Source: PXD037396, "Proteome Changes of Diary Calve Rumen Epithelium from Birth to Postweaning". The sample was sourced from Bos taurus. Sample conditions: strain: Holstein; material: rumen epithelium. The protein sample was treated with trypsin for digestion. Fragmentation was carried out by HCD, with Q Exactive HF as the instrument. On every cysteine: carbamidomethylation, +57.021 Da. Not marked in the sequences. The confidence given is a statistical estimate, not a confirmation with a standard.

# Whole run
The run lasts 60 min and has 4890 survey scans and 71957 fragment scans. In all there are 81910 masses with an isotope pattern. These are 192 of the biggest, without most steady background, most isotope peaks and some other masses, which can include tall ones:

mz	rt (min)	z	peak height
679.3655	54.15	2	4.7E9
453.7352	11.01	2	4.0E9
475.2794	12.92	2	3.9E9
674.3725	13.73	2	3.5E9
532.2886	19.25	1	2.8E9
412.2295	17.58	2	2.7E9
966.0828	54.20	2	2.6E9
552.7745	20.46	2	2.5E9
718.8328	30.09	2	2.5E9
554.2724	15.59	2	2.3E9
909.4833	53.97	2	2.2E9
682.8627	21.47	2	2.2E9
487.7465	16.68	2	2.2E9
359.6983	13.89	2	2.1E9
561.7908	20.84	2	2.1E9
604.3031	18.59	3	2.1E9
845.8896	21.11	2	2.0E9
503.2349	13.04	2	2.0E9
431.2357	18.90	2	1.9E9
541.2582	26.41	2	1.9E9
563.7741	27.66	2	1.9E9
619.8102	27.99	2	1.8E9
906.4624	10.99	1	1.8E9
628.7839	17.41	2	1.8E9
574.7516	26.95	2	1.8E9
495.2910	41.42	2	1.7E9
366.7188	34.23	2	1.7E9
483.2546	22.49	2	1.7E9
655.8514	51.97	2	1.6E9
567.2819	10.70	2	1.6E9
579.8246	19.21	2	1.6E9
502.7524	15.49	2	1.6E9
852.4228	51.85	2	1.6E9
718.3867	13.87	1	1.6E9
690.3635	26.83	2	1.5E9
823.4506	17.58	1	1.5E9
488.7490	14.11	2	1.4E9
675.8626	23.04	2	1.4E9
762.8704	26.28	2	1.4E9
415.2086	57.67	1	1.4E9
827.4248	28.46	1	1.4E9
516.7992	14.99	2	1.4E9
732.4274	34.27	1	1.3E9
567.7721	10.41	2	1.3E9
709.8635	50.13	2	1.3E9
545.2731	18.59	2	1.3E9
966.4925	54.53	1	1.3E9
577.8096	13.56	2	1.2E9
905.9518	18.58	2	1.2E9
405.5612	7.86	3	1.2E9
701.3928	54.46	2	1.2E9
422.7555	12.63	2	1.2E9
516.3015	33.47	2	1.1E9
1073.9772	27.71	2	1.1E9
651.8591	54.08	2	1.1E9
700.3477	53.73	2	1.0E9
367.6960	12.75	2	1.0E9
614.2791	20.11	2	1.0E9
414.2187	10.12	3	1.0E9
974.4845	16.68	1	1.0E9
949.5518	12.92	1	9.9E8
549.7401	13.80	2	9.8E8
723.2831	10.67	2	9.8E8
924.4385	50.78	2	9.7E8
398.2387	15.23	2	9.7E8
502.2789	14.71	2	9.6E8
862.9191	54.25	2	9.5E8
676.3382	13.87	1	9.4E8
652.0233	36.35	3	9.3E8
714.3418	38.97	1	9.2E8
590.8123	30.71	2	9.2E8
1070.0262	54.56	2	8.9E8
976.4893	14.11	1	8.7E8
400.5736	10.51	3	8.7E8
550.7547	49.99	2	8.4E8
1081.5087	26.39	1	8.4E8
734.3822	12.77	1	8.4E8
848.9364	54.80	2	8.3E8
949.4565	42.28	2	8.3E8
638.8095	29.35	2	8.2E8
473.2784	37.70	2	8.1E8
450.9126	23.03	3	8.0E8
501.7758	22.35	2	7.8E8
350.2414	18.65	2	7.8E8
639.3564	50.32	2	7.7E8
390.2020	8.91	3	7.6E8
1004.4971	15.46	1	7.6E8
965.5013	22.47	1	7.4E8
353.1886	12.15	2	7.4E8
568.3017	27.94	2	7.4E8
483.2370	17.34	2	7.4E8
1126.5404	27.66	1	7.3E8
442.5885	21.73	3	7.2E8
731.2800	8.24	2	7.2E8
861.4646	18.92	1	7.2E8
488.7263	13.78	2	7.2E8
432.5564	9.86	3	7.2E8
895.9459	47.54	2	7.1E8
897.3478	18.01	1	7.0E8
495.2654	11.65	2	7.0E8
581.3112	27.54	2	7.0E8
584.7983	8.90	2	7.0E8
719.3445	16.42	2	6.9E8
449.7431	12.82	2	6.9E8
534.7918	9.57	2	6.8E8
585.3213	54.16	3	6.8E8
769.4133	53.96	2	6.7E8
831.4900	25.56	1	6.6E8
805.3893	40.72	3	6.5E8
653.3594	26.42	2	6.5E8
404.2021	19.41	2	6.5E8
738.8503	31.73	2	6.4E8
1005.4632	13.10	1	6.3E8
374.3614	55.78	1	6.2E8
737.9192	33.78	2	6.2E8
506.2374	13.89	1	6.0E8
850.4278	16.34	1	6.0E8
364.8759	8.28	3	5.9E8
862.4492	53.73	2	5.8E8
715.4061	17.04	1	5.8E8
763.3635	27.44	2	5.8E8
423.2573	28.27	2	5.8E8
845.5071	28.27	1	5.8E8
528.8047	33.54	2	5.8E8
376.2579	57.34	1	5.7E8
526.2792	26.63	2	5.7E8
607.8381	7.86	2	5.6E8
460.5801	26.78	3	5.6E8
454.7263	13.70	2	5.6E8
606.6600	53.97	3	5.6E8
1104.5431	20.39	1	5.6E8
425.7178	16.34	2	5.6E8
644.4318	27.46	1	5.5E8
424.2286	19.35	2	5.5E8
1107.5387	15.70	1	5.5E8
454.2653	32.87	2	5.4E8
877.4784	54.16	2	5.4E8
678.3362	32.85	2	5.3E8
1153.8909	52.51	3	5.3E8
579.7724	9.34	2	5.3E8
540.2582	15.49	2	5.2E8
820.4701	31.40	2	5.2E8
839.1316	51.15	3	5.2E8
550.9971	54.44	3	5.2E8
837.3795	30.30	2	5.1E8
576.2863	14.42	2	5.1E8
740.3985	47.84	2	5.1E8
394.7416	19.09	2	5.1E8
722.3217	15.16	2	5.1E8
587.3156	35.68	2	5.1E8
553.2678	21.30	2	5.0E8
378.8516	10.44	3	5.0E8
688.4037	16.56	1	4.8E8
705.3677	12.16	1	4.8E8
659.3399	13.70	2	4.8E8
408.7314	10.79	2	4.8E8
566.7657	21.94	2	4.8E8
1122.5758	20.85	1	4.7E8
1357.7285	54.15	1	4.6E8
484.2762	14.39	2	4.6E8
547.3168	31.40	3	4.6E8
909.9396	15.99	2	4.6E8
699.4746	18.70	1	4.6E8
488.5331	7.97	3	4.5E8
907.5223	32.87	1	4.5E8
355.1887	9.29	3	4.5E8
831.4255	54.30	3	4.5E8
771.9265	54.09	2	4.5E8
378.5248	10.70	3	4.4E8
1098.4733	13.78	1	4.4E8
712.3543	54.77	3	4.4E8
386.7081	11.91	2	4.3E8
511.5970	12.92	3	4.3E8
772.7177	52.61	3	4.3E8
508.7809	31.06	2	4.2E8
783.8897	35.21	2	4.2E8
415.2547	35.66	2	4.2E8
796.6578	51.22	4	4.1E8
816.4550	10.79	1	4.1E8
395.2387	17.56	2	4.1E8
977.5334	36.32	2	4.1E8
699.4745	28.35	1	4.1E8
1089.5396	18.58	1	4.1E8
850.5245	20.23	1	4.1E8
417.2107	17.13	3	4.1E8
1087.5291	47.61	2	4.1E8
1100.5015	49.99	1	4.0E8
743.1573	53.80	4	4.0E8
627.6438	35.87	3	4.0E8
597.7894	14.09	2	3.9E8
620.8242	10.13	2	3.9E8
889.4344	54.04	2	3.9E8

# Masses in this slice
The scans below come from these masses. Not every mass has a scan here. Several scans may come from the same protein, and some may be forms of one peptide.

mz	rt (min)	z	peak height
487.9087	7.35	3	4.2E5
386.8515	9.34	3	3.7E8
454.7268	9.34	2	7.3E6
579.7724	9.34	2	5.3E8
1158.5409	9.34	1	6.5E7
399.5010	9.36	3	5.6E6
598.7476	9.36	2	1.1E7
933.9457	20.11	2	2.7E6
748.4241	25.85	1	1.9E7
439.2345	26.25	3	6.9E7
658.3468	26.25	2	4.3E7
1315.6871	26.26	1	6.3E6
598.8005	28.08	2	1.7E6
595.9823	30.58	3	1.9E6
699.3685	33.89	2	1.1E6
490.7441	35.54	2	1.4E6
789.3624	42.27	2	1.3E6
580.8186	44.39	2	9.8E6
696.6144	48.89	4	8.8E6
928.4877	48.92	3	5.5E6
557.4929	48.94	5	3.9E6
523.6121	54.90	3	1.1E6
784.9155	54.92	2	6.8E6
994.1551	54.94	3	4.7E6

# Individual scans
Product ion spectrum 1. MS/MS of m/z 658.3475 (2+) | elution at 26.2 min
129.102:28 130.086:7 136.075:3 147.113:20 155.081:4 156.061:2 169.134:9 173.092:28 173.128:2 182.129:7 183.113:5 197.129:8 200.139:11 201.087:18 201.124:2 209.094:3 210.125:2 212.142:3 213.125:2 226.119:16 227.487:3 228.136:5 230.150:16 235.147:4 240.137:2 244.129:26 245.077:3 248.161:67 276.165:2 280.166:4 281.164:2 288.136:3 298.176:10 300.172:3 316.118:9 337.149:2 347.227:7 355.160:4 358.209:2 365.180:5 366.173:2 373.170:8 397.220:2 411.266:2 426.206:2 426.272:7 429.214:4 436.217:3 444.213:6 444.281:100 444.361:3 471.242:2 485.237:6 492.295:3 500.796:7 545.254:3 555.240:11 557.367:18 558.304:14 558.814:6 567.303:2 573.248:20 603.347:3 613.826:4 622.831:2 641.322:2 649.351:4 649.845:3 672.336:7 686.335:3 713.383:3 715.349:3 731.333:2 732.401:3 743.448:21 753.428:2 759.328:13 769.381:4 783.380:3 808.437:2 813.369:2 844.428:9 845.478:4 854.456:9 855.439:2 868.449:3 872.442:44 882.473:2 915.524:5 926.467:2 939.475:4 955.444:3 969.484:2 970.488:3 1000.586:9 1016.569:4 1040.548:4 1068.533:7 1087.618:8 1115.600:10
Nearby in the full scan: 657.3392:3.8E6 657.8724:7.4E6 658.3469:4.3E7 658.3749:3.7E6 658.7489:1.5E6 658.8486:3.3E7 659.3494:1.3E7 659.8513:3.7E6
Interpretation: AEDKEWLPVTK [0.99]
Fragment assignments: y1 = 147.11 | y2 = 248.16 | y3 = 347.23 | y4 = 444.28 | y5 = 557.37 | y6 = 743.45 | y8 = 1000.59 | y8^2 = 500.80 | y9 = 1115.60 | y9^2 = 558.30 | y10^2 = 622.83 | b2 = 201.09 | b3 = 316.12 | b4 = 444.21 | b5 = 573.25 | b6 = 759.33 | b8 = 969.48 | b8^2 = 485.24 | b9 = 1068.53 | y1-H2O = 129.10 | y1-NH3 = 130.09 | y2-H2O = 230.15 | y4-H2O = 426.27 | y10-H2O^2 = 613.83 | b4-H2O = 426.21 | b5-H2O = 555.24 | a2 = 173.09 | a5 = 545.25 | a6 = 731.33 | a9 = 1040.55 | precursor-H2O^2 = 649.35 | precursor-NH3^2 = 649.85 | internal-PV-CO = 169.13 | internal-VT-CO = 173.13 | internal-VT-H2O = 183.11 | internal-PV = 197.13 | internal-VT = 201.12 | internal-DK = 244.13 | internal-ED = 245.08 | internal-PVT-H2O = 280.17 | internal-PVT = 298.18 | internal-WL = 300.17 | internal-EDK-H2O = 355.16 | internal-EDK = 373.17 | internal-EWL = 429.21 | b8 13C = 970.49
Apparently also in the isolation window: QVATALQNLQTK [z=2] - b2 = 228.14 | y5 = 603.35 | y8 = 915.52 | y9 = 1016.57 | y10 = 1087.62

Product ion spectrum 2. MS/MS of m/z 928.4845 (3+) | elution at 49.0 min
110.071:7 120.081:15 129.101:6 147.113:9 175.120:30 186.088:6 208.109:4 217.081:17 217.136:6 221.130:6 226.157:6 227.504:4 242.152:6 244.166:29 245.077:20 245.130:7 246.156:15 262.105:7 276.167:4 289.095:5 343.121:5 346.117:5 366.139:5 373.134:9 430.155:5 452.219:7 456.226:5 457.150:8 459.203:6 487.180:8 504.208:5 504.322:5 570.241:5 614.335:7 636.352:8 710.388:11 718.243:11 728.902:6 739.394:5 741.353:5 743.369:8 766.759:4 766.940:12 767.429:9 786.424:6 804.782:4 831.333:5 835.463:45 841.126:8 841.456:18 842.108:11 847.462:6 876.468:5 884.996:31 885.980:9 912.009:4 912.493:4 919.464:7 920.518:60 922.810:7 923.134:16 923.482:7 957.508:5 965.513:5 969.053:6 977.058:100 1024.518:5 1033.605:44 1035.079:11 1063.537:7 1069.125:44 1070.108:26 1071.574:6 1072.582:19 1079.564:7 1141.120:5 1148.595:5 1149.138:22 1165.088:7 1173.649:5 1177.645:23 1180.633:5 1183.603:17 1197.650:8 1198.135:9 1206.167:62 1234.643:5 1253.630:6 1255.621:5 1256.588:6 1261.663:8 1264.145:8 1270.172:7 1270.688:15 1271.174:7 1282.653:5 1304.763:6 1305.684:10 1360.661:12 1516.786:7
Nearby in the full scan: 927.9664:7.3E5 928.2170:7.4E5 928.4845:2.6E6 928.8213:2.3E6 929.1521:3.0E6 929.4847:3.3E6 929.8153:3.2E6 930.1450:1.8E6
Interpretation: DEQGGCAILAVHLNTLLGERPVQHR [0.99]
Fragment assignments: y1 = 175.12 | y5 = 636.35 | y12^2 = 710.39 | y13^2 = 766.94 | y14^2 = 835.46 | y15^2 = 885.00 | y16^2 = 920.52 | y17^2 = 977.06 | y18^2 = 1033.61 | y19^2 = 1069.13 | y20^2 = 1149.14 | y21^2 = 1177.65 | y22^2 = 1206.17 | y23^2 = 1270.17 | b2 = 245.08 | b3 = 373.13 | b4 = 430.16 | b5 = 487.18 | b7 = 718.24 | b8 = 831.33 | y16-NH3^2 = 912.01 | y22-NH3^2 = 1197.65 | y23-NH3^2 = 1261.66 | a2 = 217.08 | precursor-NH3^3 = 922.81 | internal-QG = 186.09 | internal-GCA = 289.10 | internal-GGCA = 346.12 | immonium H = 110.07

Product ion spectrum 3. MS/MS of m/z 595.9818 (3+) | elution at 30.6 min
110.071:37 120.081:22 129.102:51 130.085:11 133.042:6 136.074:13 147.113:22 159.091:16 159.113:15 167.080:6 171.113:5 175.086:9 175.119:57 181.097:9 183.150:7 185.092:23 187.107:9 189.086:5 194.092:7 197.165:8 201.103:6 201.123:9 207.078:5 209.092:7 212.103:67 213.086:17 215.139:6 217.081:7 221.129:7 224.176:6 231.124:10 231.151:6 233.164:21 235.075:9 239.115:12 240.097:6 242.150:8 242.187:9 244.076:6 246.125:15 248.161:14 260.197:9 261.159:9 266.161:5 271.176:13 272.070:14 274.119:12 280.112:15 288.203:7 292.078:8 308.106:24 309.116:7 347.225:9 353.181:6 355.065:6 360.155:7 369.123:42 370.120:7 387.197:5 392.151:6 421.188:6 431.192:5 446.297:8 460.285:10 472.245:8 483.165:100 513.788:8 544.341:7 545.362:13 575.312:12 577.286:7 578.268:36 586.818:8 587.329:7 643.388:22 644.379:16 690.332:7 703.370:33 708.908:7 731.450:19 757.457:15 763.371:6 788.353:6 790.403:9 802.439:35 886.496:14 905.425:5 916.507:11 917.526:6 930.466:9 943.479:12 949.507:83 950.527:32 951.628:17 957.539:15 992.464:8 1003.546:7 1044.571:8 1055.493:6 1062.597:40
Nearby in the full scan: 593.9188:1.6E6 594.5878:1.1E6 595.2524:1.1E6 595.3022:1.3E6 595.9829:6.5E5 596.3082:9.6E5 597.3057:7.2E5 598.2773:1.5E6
Interpretation: KHPDFASSGQWVVVTK [0.99]
Fragment assignments: y1 = 147.11 | y2 = 248.16 | y3 = 347.23 | y4 = 446.30 | y5 = 545.36 | y6 = 731.45 | y8 = 916.51 | y9 = 1003.55 | b2 = 266.16 | b10 = 1055.49 | y1-H2O = 129.10 | y1-NH3 = 130.09 | y4-NH3^2 = 215.14 | y13-H2O^2 = 703.37 | immonium H = 110.07 | immonium F = 120.08 | immonium W = 159.09

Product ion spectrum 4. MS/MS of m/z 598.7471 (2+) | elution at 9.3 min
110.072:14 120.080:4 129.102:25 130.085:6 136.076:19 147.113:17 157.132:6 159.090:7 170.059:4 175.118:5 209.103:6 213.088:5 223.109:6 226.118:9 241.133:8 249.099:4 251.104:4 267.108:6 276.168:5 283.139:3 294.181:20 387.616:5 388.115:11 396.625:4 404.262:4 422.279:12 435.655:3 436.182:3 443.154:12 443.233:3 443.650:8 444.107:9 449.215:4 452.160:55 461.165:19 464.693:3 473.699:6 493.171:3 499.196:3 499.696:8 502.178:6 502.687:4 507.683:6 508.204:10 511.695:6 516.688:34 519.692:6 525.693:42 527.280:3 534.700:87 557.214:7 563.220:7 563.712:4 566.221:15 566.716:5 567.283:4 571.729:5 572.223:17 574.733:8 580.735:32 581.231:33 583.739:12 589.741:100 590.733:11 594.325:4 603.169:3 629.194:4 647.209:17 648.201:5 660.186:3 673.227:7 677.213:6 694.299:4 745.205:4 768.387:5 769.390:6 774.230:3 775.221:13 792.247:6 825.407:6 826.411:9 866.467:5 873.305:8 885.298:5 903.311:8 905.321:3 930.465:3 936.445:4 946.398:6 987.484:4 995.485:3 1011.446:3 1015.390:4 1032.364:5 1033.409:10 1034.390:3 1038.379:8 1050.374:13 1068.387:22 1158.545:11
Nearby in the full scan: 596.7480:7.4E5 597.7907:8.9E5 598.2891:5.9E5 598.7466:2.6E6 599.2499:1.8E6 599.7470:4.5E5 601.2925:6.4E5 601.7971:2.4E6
Interpretation: YSGQEGDKFK and a calcium ion in place of two protons (+37.947 Da), position not fixed by the fragments [0.90]
Fragment assignments: y1 = 147.11 | y2 = 294.18 | y3 = 422.28 | y5 = 594.33 | y8 = 946.40 | y8^2 = 473.70 | y9 = 1033.41 | b2 = 251.10 | b4 = 436.18 | b5 = 603.17 | b6 = 660.19 | b7 = 775.22 | b8 = 903.31 | b8^2 = 452.16 | b9 = 1050.37 | b9^2 = 525.69 | y1-H2O = 129.10 | y1-NH3 = 130.09 | y2-H2O = 276.17 | y3-H2O = 404.26 | y8-H2O^2 = 464.69 | y9-H2O^2 = 508.20 | b8-H2O = 885.30 | b8-H2O^2 = 443.15 | b8-NH3^2 = 443.65 | b9-H2O = 1032.36 | b9-H2O^2 = 516.69 | a2 = 223.11 | precursor-H2O^2 = 589.74 | immonium F = 120.08 | immonium Y = 136.08

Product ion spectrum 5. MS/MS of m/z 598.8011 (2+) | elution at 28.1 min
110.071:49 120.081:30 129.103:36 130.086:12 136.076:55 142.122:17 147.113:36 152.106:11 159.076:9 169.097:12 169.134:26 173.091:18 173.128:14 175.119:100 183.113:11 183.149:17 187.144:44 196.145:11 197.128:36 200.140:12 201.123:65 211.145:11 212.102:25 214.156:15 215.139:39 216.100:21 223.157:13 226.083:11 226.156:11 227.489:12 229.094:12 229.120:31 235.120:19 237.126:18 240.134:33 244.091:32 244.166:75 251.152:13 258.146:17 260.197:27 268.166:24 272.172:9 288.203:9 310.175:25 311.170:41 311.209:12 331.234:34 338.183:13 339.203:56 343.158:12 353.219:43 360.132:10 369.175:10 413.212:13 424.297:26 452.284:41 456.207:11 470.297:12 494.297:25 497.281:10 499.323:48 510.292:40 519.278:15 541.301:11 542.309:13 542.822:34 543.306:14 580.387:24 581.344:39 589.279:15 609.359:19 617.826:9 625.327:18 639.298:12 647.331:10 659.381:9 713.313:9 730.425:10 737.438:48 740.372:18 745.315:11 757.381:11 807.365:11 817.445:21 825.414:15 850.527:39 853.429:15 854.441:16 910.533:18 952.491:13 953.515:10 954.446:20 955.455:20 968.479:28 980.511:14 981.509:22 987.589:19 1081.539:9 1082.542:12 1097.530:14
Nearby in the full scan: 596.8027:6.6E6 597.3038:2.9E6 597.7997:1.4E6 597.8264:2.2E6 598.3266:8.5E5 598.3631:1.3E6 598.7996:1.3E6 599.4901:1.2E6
Interpretation: VENNMVSLYK [0.99]
Fragment assignments: y1 = 147.11 | y2 = 310.18 | y4 = 510.29 | y5 = 609.36 | y7 = 854.44 | y8 = 968.48 | y9 = 1097.53 | b2 = 229.12 | b3 = 343.16 | y1-H2O = 129.10 | y1-NH3 = 130.09 | a2 = 201.12 | immonium Y = 136.08

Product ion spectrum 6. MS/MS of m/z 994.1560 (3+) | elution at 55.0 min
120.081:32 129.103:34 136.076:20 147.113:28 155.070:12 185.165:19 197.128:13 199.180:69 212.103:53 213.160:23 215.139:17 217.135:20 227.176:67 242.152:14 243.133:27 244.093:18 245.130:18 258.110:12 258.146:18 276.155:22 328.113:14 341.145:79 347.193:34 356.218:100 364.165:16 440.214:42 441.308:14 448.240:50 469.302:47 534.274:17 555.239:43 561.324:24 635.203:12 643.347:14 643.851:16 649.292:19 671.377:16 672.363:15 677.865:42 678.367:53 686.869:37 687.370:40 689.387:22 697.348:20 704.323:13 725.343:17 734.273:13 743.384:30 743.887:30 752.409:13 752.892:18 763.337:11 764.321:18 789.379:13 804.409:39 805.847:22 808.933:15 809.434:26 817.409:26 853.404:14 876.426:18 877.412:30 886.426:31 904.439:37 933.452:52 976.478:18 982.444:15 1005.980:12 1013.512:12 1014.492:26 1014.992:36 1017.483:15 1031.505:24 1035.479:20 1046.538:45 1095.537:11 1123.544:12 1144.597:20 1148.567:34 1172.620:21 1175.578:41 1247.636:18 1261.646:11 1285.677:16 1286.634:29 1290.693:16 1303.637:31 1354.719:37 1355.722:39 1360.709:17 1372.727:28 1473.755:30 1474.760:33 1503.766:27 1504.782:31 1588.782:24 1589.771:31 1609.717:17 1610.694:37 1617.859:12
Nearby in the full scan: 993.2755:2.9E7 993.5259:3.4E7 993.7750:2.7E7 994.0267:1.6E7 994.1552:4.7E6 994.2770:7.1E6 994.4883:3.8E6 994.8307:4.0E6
Interpretation: LADSSPFALELLIPDDCFVLDN(deam)GLCGK [0.90]
Fragment assignments: y1 = 147.11 | y3 = 364.17 | y5 = 534.27 | y6 = 649.29 | y7 = 764.32 | y8 = 877.41 | y9 = 976.48 | y10 = 1123.54 | y14 = 1610.69 | y14^2 = 805.85 | b8 = 789.38 | b10 = 1031.51 | b11 = 1144.60 | y1-H2O = 129.10 | immonium F = 120.08

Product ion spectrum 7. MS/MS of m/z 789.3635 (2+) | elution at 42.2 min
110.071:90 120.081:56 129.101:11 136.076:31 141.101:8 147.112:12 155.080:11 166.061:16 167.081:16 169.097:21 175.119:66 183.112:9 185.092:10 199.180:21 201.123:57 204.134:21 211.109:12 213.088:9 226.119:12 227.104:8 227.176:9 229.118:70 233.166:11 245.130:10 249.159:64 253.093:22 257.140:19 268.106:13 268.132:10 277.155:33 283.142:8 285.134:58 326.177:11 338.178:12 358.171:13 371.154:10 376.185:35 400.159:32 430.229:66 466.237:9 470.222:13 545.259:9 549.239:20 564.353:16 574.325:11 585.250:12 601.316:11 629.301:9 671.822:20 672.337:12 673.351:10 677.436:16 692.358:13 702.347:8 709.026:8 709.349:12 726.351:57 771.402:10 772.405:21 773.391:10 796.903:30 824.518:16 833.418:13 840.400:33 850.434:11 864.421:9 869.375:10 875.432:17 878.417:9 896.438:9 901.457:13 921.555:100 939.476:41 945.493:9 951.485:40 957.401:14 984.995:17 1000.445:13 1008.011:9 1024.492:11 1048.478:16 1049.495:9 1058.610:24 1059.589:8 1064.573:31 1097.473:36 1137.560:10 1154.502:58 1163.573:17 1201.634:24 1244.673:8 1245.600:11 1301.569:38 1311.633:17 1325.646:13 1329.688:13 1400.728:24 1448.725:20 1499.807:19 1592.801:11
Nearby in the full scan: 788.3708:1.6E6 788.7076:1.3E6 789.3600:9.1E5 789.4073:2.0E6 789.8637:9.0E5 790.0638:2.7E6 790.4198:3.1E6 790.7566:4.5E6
Interpretation: LYFGPCNPYQYR [0.99]
Fragment assignments: y1 = 175.12 | y2 = 338.18 | y3 = 466.24 | y4 = 629.30 | y5 = 726.35 | y6 = 840.40 | y7 = 1000.45 | y8 = 1097.47 | y8^2 = 549.24 | y9 = 1154.50 | y10 = 1301.57 | b2 = 277.16 | a2 = 249.16 | immonium F = 120.08 | immonium Y = 136.08
Apparently also in the isolation window: EVFLPSTPGLGMHVEVKDPEGK [z=3] - y1 = 147.11 | y2 = 204.13 | b2 = 229.12 | b3 = 376.19 | y4 = 430.23 | b6 = 673.35 | y8 = 901.46 | y12 = 1325.65 | y15 = 1592.80

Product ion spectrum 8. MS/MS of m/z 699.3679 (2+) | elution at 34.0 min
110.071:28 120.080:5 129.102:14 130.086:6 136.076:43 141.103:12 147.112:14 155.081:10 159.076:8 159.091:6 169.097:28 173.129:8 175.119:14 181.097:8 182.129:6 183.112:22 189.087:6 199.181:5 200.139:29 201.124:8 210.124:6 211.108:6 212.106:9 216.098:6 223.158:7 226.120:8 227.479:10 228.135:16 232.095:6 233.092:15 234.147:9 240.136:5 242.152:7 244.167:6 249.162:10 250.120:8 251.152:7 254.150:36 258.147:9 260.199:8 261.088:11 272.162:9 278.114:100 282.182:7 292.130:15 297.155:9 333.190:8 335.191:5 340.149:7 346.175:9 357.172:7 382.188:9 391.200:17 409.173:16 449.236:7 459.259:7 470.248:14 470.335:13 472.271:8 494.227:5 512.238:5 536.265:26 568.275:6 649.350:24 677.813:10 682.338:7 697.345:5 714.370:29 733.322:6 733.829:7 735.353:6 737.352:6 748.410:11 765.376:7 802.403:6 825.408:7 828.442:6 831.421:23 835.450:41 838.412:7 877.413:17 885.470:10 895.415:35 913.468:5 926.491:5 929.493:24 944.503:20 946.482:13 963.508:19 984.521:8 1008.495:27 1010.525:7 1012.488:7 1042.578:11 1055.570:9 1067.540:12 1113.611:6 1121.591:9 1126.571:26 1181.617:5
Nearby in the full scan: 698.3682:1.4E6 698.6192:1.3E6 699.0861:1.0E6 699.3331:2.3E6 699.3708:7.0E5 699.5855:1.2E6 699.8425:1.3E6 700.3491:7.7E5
Interpretation: ASIYQSVISNTSK [0.99]
Fragment assignments: y1 = 147.11 | y2 = 234.15 | y3 = 335.19 | y4 = 449.24 | y5 = 536.27 | y6 = 649.35 | y8 = 835.45 | y9 = 963.51 | y10 = 1126.57 | b2 = 159.08 | b3 = 272.16 | y1-H2O = 129.10 | y1-NH3 = 130.09 | y9-NH3 = 946.48 | b3-H2O = 254.15 | a3 = 244.17 | immonium Y = 136.08
Apparently also in the isolation window: QVEATVHKGDECQMLGPAQPFHWK [z=4] - b2 = 228.14 | y2 = 333.19 | y3 = 470.25 | y5 = 714.37 | y7 = 913.47 | y9 = 1067.54

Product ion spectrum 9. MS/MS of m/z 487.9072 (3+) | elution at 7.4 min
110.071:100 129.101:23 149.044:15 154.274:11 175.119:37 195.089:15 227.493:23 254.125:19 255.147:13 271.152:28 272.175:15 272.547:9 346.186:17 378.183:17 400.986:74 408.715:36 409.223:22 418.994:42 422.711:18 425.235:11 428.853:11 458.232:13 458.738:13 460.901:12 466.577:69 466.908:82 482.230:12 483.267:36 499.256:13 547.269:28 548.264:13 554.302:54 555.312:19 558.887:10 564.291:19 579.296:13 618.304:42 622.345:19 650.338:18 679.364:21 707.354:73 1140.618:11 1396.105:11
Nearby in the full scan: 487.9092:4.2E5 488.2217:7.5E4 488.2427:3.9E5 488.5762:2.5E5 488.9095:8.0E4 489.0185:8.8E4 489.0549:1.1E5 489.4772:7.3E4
Interpretation: NRPGPGAGHAQM(ox)PR [0.99]
Fragment assignments: y1 = 175.12 | y2 = 272.18 | y4 = 547.27 | y5 = 618.30 | y6^2 = 378.18 | b2 = 271.15 | b6 = 579.30 | b7 = 650.34 | b8 = 707.35 | b9^2 = 422.71 | b10^2 = 458.23 | y2-NH3 = 255.15 | y4-CH4SO = 483.27 | y5-CH4SO = 554.30 | y6-CH4SO^2 = 346.19 | b2-NH3 = 254.13 | a7 = 622.35 | a8 = 679.36 | precursor-CH4SO^3 = 466.58 | precursor-NH3^3 = 482.23 | immonium H = 110.07 | b10^2 13C = 458.74 | precursor-CH4SO^3 13C = 466.91

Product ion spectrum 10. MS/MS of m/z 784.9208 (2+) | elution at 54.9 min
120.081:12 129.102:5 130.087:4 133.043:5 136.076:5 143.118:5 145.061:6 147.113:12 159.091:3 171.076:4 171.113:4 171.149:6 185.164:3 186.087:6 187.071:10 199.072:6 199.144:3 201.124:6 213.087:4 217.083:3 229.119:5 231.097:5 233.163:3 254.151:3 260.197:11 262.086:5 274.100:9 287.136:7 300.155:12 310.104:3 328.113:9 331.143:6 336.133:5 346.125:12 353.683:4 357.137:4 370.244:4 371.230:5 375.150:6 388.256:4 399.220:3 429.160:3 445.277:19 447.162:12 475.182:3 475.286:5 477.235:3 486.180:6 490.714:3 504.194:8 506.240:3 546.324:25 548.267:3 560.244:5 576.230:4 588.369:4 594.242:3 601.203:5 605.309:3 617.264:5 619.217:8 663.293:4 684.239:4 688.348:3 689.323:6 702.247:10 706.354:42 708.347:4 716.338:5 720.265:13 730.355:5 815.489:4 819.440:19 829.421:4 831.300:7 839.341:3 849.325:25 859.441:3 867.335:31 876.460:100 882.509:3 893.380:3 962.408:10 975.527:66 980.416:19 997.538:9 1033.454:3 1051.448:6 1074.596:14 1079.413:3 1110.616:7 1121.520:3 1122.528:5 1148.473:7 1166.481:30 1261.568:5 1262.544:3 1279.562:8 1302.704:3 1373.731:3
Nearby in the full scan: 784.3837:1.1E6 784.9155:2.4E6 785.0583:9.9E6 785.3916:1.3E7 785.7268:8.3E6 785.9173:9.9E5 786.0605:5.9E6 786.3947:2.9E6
Interpretation: ESEIIDFFLGASLK [0.90]
Fragment assignments: y1 = 147.11 | y2 = 260.20 | y5 = 475.29 | y6 = 588.37 | y8 = 882.51 | y9 = 997.54 | y10 = 1110.62 | b2 = 217.08 | b3 = 346.13 | y1-H2O = 129.10 | y1-NH3 = 130.09 | b2-H2O = 199.07 | b3-H2O = 328.11 | immonium F = 120.08

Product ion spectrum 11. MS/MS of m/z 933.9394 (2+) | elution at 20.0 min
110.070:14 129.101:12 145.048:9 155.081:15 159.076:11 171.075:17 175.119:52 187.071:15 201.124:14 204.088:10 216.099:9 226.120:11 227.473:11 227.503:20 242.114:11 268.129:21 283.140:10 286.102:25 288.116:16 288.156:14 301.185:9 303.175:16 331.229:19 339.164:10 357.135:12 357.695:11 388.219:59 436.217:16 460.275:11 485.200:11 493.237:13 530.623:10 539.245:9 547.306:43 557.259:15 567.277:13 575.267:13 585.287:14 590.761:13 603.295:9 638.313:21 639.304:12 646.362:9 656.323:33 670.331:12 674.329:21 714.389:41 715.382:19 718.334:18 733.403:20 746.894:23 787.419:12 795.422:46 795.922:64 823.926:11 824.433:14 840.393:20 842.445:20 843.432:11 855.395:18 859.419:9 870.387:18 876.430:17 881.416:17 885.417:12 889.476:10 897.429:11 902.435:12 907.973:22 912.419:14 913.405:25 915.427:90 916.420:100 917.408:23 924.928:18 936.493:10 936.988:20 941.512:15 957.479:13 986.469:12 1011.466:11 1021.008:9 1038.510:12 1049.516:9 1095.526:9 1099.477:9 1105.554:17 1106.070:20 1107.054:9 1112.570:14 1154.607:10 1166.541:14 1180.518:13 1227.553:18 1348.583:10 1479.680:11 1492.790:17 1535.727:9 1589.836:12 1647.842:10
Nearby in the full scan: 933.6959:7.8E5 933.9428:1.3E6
Interpretation: unknown

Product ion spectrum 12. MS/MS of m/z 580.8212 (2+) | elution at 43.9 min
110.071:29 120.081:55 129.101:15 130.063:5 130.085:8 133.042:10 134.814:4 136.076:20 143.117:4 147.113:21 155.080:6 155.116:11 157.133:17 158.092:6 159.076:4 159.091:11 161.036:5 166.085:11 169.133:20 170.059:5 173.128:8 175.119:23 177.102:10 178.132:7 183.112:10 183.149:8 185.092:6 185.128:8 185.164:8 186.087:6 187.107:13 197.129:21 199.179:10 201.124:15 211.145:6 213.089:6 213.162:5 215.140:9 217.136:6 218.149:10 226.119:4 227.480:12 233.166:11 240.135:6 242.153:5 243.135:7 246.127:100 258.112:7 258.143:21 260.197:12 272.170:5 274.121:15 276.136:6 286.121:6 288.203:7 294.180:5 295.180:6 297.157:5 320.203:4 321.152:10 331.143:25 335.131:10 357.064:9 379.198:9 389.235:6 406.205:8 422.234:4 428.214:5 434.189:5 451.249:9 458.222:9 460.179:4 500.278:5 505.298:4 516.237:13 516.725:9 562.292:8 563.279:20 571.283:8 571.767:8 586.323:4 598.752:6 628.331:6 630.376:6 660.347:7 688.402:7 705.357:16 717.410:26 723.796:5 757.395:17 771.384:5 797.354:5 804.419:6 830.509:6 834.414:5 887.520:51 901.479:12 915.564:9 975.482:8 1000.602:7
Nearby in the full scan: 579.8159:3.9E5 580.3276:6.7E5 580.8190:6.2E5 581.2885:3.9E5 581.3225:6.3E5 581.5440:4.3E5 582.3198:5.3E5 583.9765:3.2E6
Interpretation: CLGISLQELK [0.99]
Fragment assignments: y1 = 147.11 | y2 = 260.20 | y3 = 389.24 | y5 = 630.38 | y6 = 717.41 | y7 = 830.51 | y8 = 887.52 | y9 = 1000.60 | b2 = 274.12 | b3 = 331.14 | y1-H2O = 129.10 | y1-NH3 = 130.09 | y4-NH3 = 500.28 | a1 = 133.04 | a2 = 246.13 | internal-GIS-H2O = 240.14 | internal-GIS = 258.14 | internal-SLQE = 458.22

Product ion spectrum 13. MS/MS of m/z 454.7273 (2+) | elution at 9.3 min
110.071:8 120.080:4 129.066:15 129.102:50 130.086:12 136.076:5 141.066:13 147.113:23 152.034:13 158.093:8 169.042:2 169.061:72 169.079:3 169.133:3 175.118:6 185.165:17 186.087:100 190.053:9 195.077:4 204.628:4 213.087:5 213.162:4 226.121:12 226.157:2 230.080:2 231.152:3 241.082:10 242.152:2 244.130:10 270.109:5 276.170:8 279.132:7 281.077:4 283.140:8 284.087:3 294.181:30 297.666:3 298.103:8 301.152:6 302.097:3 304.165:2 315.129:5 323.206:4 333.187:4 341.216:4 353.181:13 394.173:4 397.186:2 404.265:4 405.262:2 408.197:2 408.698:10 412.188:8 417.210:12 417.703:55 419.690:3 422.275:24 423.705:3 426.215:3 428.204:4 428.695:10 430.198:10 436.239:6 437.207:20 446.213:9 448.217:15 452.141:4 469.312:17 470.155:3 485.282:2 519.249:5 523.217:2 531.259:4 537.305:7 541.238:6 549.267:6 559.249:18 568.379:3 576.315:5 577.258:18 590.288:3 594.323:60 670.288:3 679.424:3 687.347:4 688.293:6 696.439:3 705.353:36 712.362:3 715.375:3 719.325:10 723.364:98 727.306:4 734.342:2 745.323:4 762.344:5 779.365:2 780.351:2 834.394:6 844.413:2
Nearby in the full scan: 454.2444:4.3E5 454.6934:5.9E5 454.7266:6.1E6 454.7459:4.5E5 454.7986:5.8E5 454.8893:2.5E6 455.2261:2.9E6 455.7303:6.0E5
Relative to scan 4, this peptide measures about 288.04 Da lighter. The two peak together, so the shorter may have broken off the longer in the ion source. The peaks in common include that scan's y1, y2, y3 and y5. Moved by the same mass: scan 4's b5 to 315.13 (b3 here), b9 to 762.34 (b7 here).
Interpretation: GQEGDKFK [0.99]
Fragment assignments: y1 = 147.11 | y2 = 294.18 | y3 = 422.28 | y4 = 537.31 | y5 = 594.32 | y5^2 = 297.67 | y6 = 723.36 | y7^2 = 426.22 | b2 = 186.09 | b3 = 315.13 | b7 = 762.34 | y1-H2O = 129.10 | y1-NH3 = 130.09 | y2-H2O = 276.17 | y3-H2O = 404.27 | y5-H2O = 576.32 | y6-H2O = 705.35 | y6-H2O^2 = 353.18 | y7-NH3 = 834.39 | y7-H2O^2 = 417.21 | y7-NH3^2 = 417.70 | b2-NH3 = 169.06 | b3-NH3 = 298.10 | b5-NH3 = 470.16 | a2 = 158.09 | a7 = 734.34 | precursor-NH3^2 = 446.21 | internal-DK = 244.13 | internal-EGD-H2O = 284.09 | internal-GDK = 301.15 | internal-EGD = 302.10 | internal-GDKF = 448.22 | immonium F = 120.08

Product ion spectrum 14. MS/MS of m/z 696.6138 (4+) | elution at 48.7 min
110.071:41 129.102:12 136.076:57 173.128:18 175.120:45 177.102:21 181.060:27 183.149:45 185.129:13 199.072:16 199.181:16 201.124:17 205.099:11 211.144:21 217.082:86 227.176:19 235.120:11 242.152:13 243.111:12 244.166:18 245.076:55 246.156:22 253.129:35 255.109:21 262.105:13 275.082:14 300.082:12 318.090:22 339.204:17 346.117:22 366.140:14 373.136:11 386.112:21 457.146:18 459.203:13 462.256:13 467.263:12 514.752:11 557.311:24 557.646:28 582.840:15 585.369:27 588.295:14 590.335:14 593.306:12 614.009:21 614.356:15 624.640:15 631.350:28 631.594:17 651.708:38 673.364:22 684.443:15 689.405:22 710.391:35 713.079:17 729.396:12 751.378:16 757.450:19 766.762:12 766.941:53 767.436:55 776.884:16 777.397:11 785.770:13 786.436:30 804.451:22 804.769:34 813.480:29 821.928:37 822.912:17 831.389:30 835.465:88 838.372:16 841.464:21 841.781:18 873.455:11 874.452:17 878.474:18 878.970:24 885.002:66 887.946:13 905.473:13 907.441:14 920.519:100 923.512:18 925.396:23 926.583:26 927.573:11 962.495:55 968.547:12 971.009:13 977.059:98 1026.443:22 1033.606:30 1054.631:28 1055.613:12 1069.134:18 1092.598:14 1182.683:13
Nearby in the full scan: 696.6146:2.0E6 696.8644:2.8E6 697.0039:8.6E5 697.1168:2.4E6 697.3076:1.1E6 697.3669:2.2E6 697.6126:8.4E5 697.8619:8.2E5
The same neutral mass as scan 2, in a different charge state and at about the same time. Recurring here: that scan's y12^2, y13^2, y14^2, y15^2, y16^2, y17^2, y18^2 and y19^2.
Interpretation: DEQGGCAILAVHLNTLLGERPVQHR [0.90]
Fragment assignments: y1 = 175.12 | y12^2 = 710.39 | y13^2 = 766.94 | y14^2 = 835.47 | y14^3 = 557.31 | y15^2 = 885.00 | y15^3 = 590.34 | y16^2 = 920.52 | y16^3 = 614.01 | y17^2 = 977.06 | y17^3 = 651.71 | y18^2 = 1033.61 | y18^3 = 689.41 | y19^2 = 1069.13 | y19^3 = 713.08 | y22^3 = 804.45 | b2 = 245.08 | b3 = 373.14 | y17-NH3^2 = 968.55 | a2 = 217.08 | internal-QGG = 243.11 | internal-GGC = 275.08 | internal-GGCA = 346.12 | immonium H = 110.07 | y14^3 13C = 557.65 | y13^2 13C = 767.44

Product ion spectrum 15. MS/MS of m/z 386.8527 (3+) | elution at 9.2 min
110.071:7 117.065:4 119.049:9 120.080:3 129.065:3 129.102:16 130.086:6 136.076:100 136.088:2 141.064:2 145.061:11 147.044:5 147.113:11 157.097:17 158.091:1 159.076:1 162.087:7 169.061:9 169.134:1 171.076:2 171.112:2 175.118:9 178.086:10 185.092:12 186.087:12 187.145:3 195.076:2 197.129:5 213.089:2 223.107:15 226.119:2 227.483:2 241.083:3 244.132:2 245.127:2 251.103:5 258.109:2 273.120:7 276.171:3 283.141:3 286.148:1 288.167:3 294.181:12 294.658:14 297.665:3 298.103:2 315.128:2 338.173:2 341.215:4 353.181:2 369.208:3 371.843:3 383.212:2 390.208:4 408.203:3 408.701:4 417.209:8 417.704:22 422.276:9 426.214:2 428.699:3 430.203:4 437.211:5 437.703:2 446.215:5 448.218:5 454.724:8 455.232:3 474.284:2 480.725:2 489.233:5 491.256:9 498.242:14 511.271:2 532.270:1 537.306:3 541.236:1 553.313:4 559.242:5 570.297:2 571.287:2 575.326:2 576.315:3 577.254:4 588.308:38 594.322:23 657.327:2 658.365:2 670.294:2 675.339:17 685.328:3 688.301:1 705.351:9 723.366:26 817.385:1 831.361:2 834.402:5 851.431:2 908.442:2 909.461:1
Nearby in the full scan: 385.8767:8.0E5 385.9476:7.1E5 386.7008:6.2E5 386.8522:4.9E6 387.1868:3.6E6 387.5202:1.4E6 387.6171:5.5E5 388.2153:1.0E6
Against scan 4, this peptide measures about 37.94 Da lighter. Recurring here: that scan's b2, y1, y2, y3 and y5. Shifted by that mass, divided by the ion's charge: that scan's y8 to 908.44, y8^2 to 454.72.
Interpretation: YSGQEGDKFK [0.99]
Fragment assignments: y1 = 147.11 | y2 = 294.18 | y3 = 422.28 | y4 = 537.31 | y5 = 594.32 | y5^2 = 297.67 | y6 = 723.37 | y7 = 851.43 | y7^2 = 426.21 | y8 = 908.44 | y8^2 = 454.72 | y9^2 = 498.24 | b2 = 251.10 | y1-H2O = 129.10 | y1-NH3 = 130.09 | y2-H2O = 276.17 | y5-H2O = 576.32 | y6-H2O = 705.35 | y6-H2O^2 = 353.18 | y7-NH3 = 834.40 | y7-H2O^2 = 417.21 | y7-NH3^2 = 417.70 | y8-NH3^2 = 446.22 | y9-H2O^2 = 489.23 | a2 = 223.11 | internal-SG-CO = 117.07 | internal-SG = 145.06 | internal-GQ-CO = 158.09 | internal-GQ = 186.09 | internal-QE = 258.11 | internal-SGQ = 273.12 | internal-GQE = 315.13 | internal-GDKF = 448.22 | immonium F = 120.08 | immonium Y = 136.08

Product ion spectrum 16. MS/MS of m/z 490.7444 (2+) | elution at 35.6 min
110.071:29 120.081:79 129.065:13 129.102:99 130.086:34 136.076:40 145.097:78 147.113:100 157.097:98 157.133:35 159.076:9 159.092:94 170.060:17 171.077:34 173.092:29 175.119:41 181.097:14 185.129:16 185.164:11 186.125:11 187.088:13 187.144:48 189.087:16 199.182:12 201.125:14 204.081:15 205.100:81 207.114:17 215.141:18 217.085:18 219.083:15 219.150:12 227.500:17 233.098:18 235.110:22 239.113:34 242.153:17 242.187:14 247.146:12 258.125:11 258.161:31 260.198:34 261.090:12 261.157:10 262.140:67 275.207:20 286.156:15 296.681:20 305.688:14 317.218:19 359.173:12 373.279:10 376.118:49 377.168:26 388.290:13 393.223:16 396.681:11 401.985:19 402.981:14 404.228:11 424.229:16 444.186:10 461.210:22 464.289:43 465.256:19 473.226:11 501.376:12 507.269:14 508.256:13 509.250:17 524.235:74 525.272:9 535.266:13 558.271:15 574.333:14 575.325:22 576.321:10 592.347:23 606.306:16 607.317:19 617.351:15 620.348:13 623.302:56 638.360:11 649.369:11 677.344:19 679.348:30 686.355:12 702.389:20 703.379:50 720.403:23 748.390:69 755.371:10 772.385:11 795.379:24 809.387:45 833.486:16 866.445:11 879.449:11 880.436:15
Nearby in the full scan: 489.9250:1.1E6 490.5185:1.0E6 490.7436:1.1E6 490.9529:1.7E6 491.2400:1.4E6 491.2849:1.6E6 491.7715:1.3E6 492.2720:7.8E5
Interpretation: TMMEDIIK [0.90]
Fragment assignments: y1 = 147.11 | y2 = 260.20 | y3 = 373.28 | y5 = 617.35 | y6 = 748.39 | y7 = 879.45 | b2 = 233.10 | y1-H2O = 129.10 | y1-NH3 = 130.09 | y2-H2O = 242.19 | a2 = 205.10
Apparently also in the isolation window: GKTHTLLQQFGLK [z=3] - b2 = 186.13 | y3 = 317.22 | b4 = 424.23 | y4 = 464.29 | y5 = 592.35 | b6 = 638.36 | y6 = 720.40 | y7 = 833.49

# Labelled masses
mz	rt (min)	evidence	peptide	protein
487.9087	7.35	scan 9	NRPGPGAGHAQM(ox)PR	SEC31A
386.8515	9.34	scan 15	YSGQEGDKFK	S100A2
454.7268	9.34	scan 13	GQEGDKFK	S100A2
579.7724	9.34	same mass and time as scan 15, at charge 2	YSGQEGDKFK	S100A2
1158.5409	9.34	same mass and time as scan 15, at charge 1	YSGQEGDKFK	S100A2
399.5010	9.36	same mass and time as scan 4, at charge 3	YSGQEGDKFK and a calcium ion in place of two protons (+37.947 Da), position not fixed by the fragments	S100A2
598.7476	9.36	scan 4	YSGQEGDKFK plus a calcium ion in place of two protons (+37.947 Da), site not determined	S100A2
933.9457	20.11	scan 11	unlabelled	-
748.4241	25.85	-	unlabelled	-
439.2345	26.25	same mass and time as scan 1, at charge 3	AEDKEWLPVTK	RPS2
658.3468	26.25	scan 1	AEDKEWLPVTK	RPS2
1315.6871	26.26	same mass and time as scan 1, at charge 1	AEDKEWLPVTK	RPS2
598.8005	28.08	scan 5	VENNMVSLYK	FMO2
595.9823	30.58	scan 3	KHPDFASSGQWVVVTK	FMO2
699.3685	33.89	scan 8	ASIYQSVISNTSK	FMO2
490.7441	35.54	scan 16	TMMEDIIK	FMO2
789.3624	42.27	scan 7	LYFGPCNPYQYR	FMO2
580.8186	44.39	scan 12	CLGISLQELK	GALK2
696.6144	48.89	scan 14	DEQGGCAILAVHLNTLLGERPVQHR	CAPG
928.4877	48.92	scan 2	DEQGGCAILAVHLNTLLGERPVQHR	CAPG
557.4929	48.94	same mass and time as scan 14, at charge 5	DEQGGCAILAVHLNTLLGERPVQHR	CAPG
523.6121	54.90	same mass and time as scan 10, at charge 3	ESEIIDFFLGASLK	RPS2
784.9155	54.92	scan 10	ESEIIDFFLGASLK	RPS2
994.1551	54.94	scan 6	LADSSPFALELLIPDDCFVLDN(deam)GLCGK	CAPG

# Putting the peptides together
- Scans 1 and 10: 2 peptides of Small ribosomal subunit protein uS5 (RPS2, O18789). These scans cover residues 55-65 and 90-103 of its 293 residues.
- Scans 2, 6 and 14: 2 peptides of Macrophage-capping protein (CAPG, Q865V6). These scans cover residues 72-96 and 267-293 of its 349 residues.
- Scans 3, 5, 7, 8 and 16: 5 peptides of Flavin-containing monooxygenase (FMO2, G5E540). These scans cover residues 52-64, 115-130, 344-353, 403-410 and 462-473 of its 532 residues.
- Scans 4, 13 and 15: 2 peptides of Protein S100-A2 (S100A2, P10462). These scans cover residues 19-28 of its 97 residues.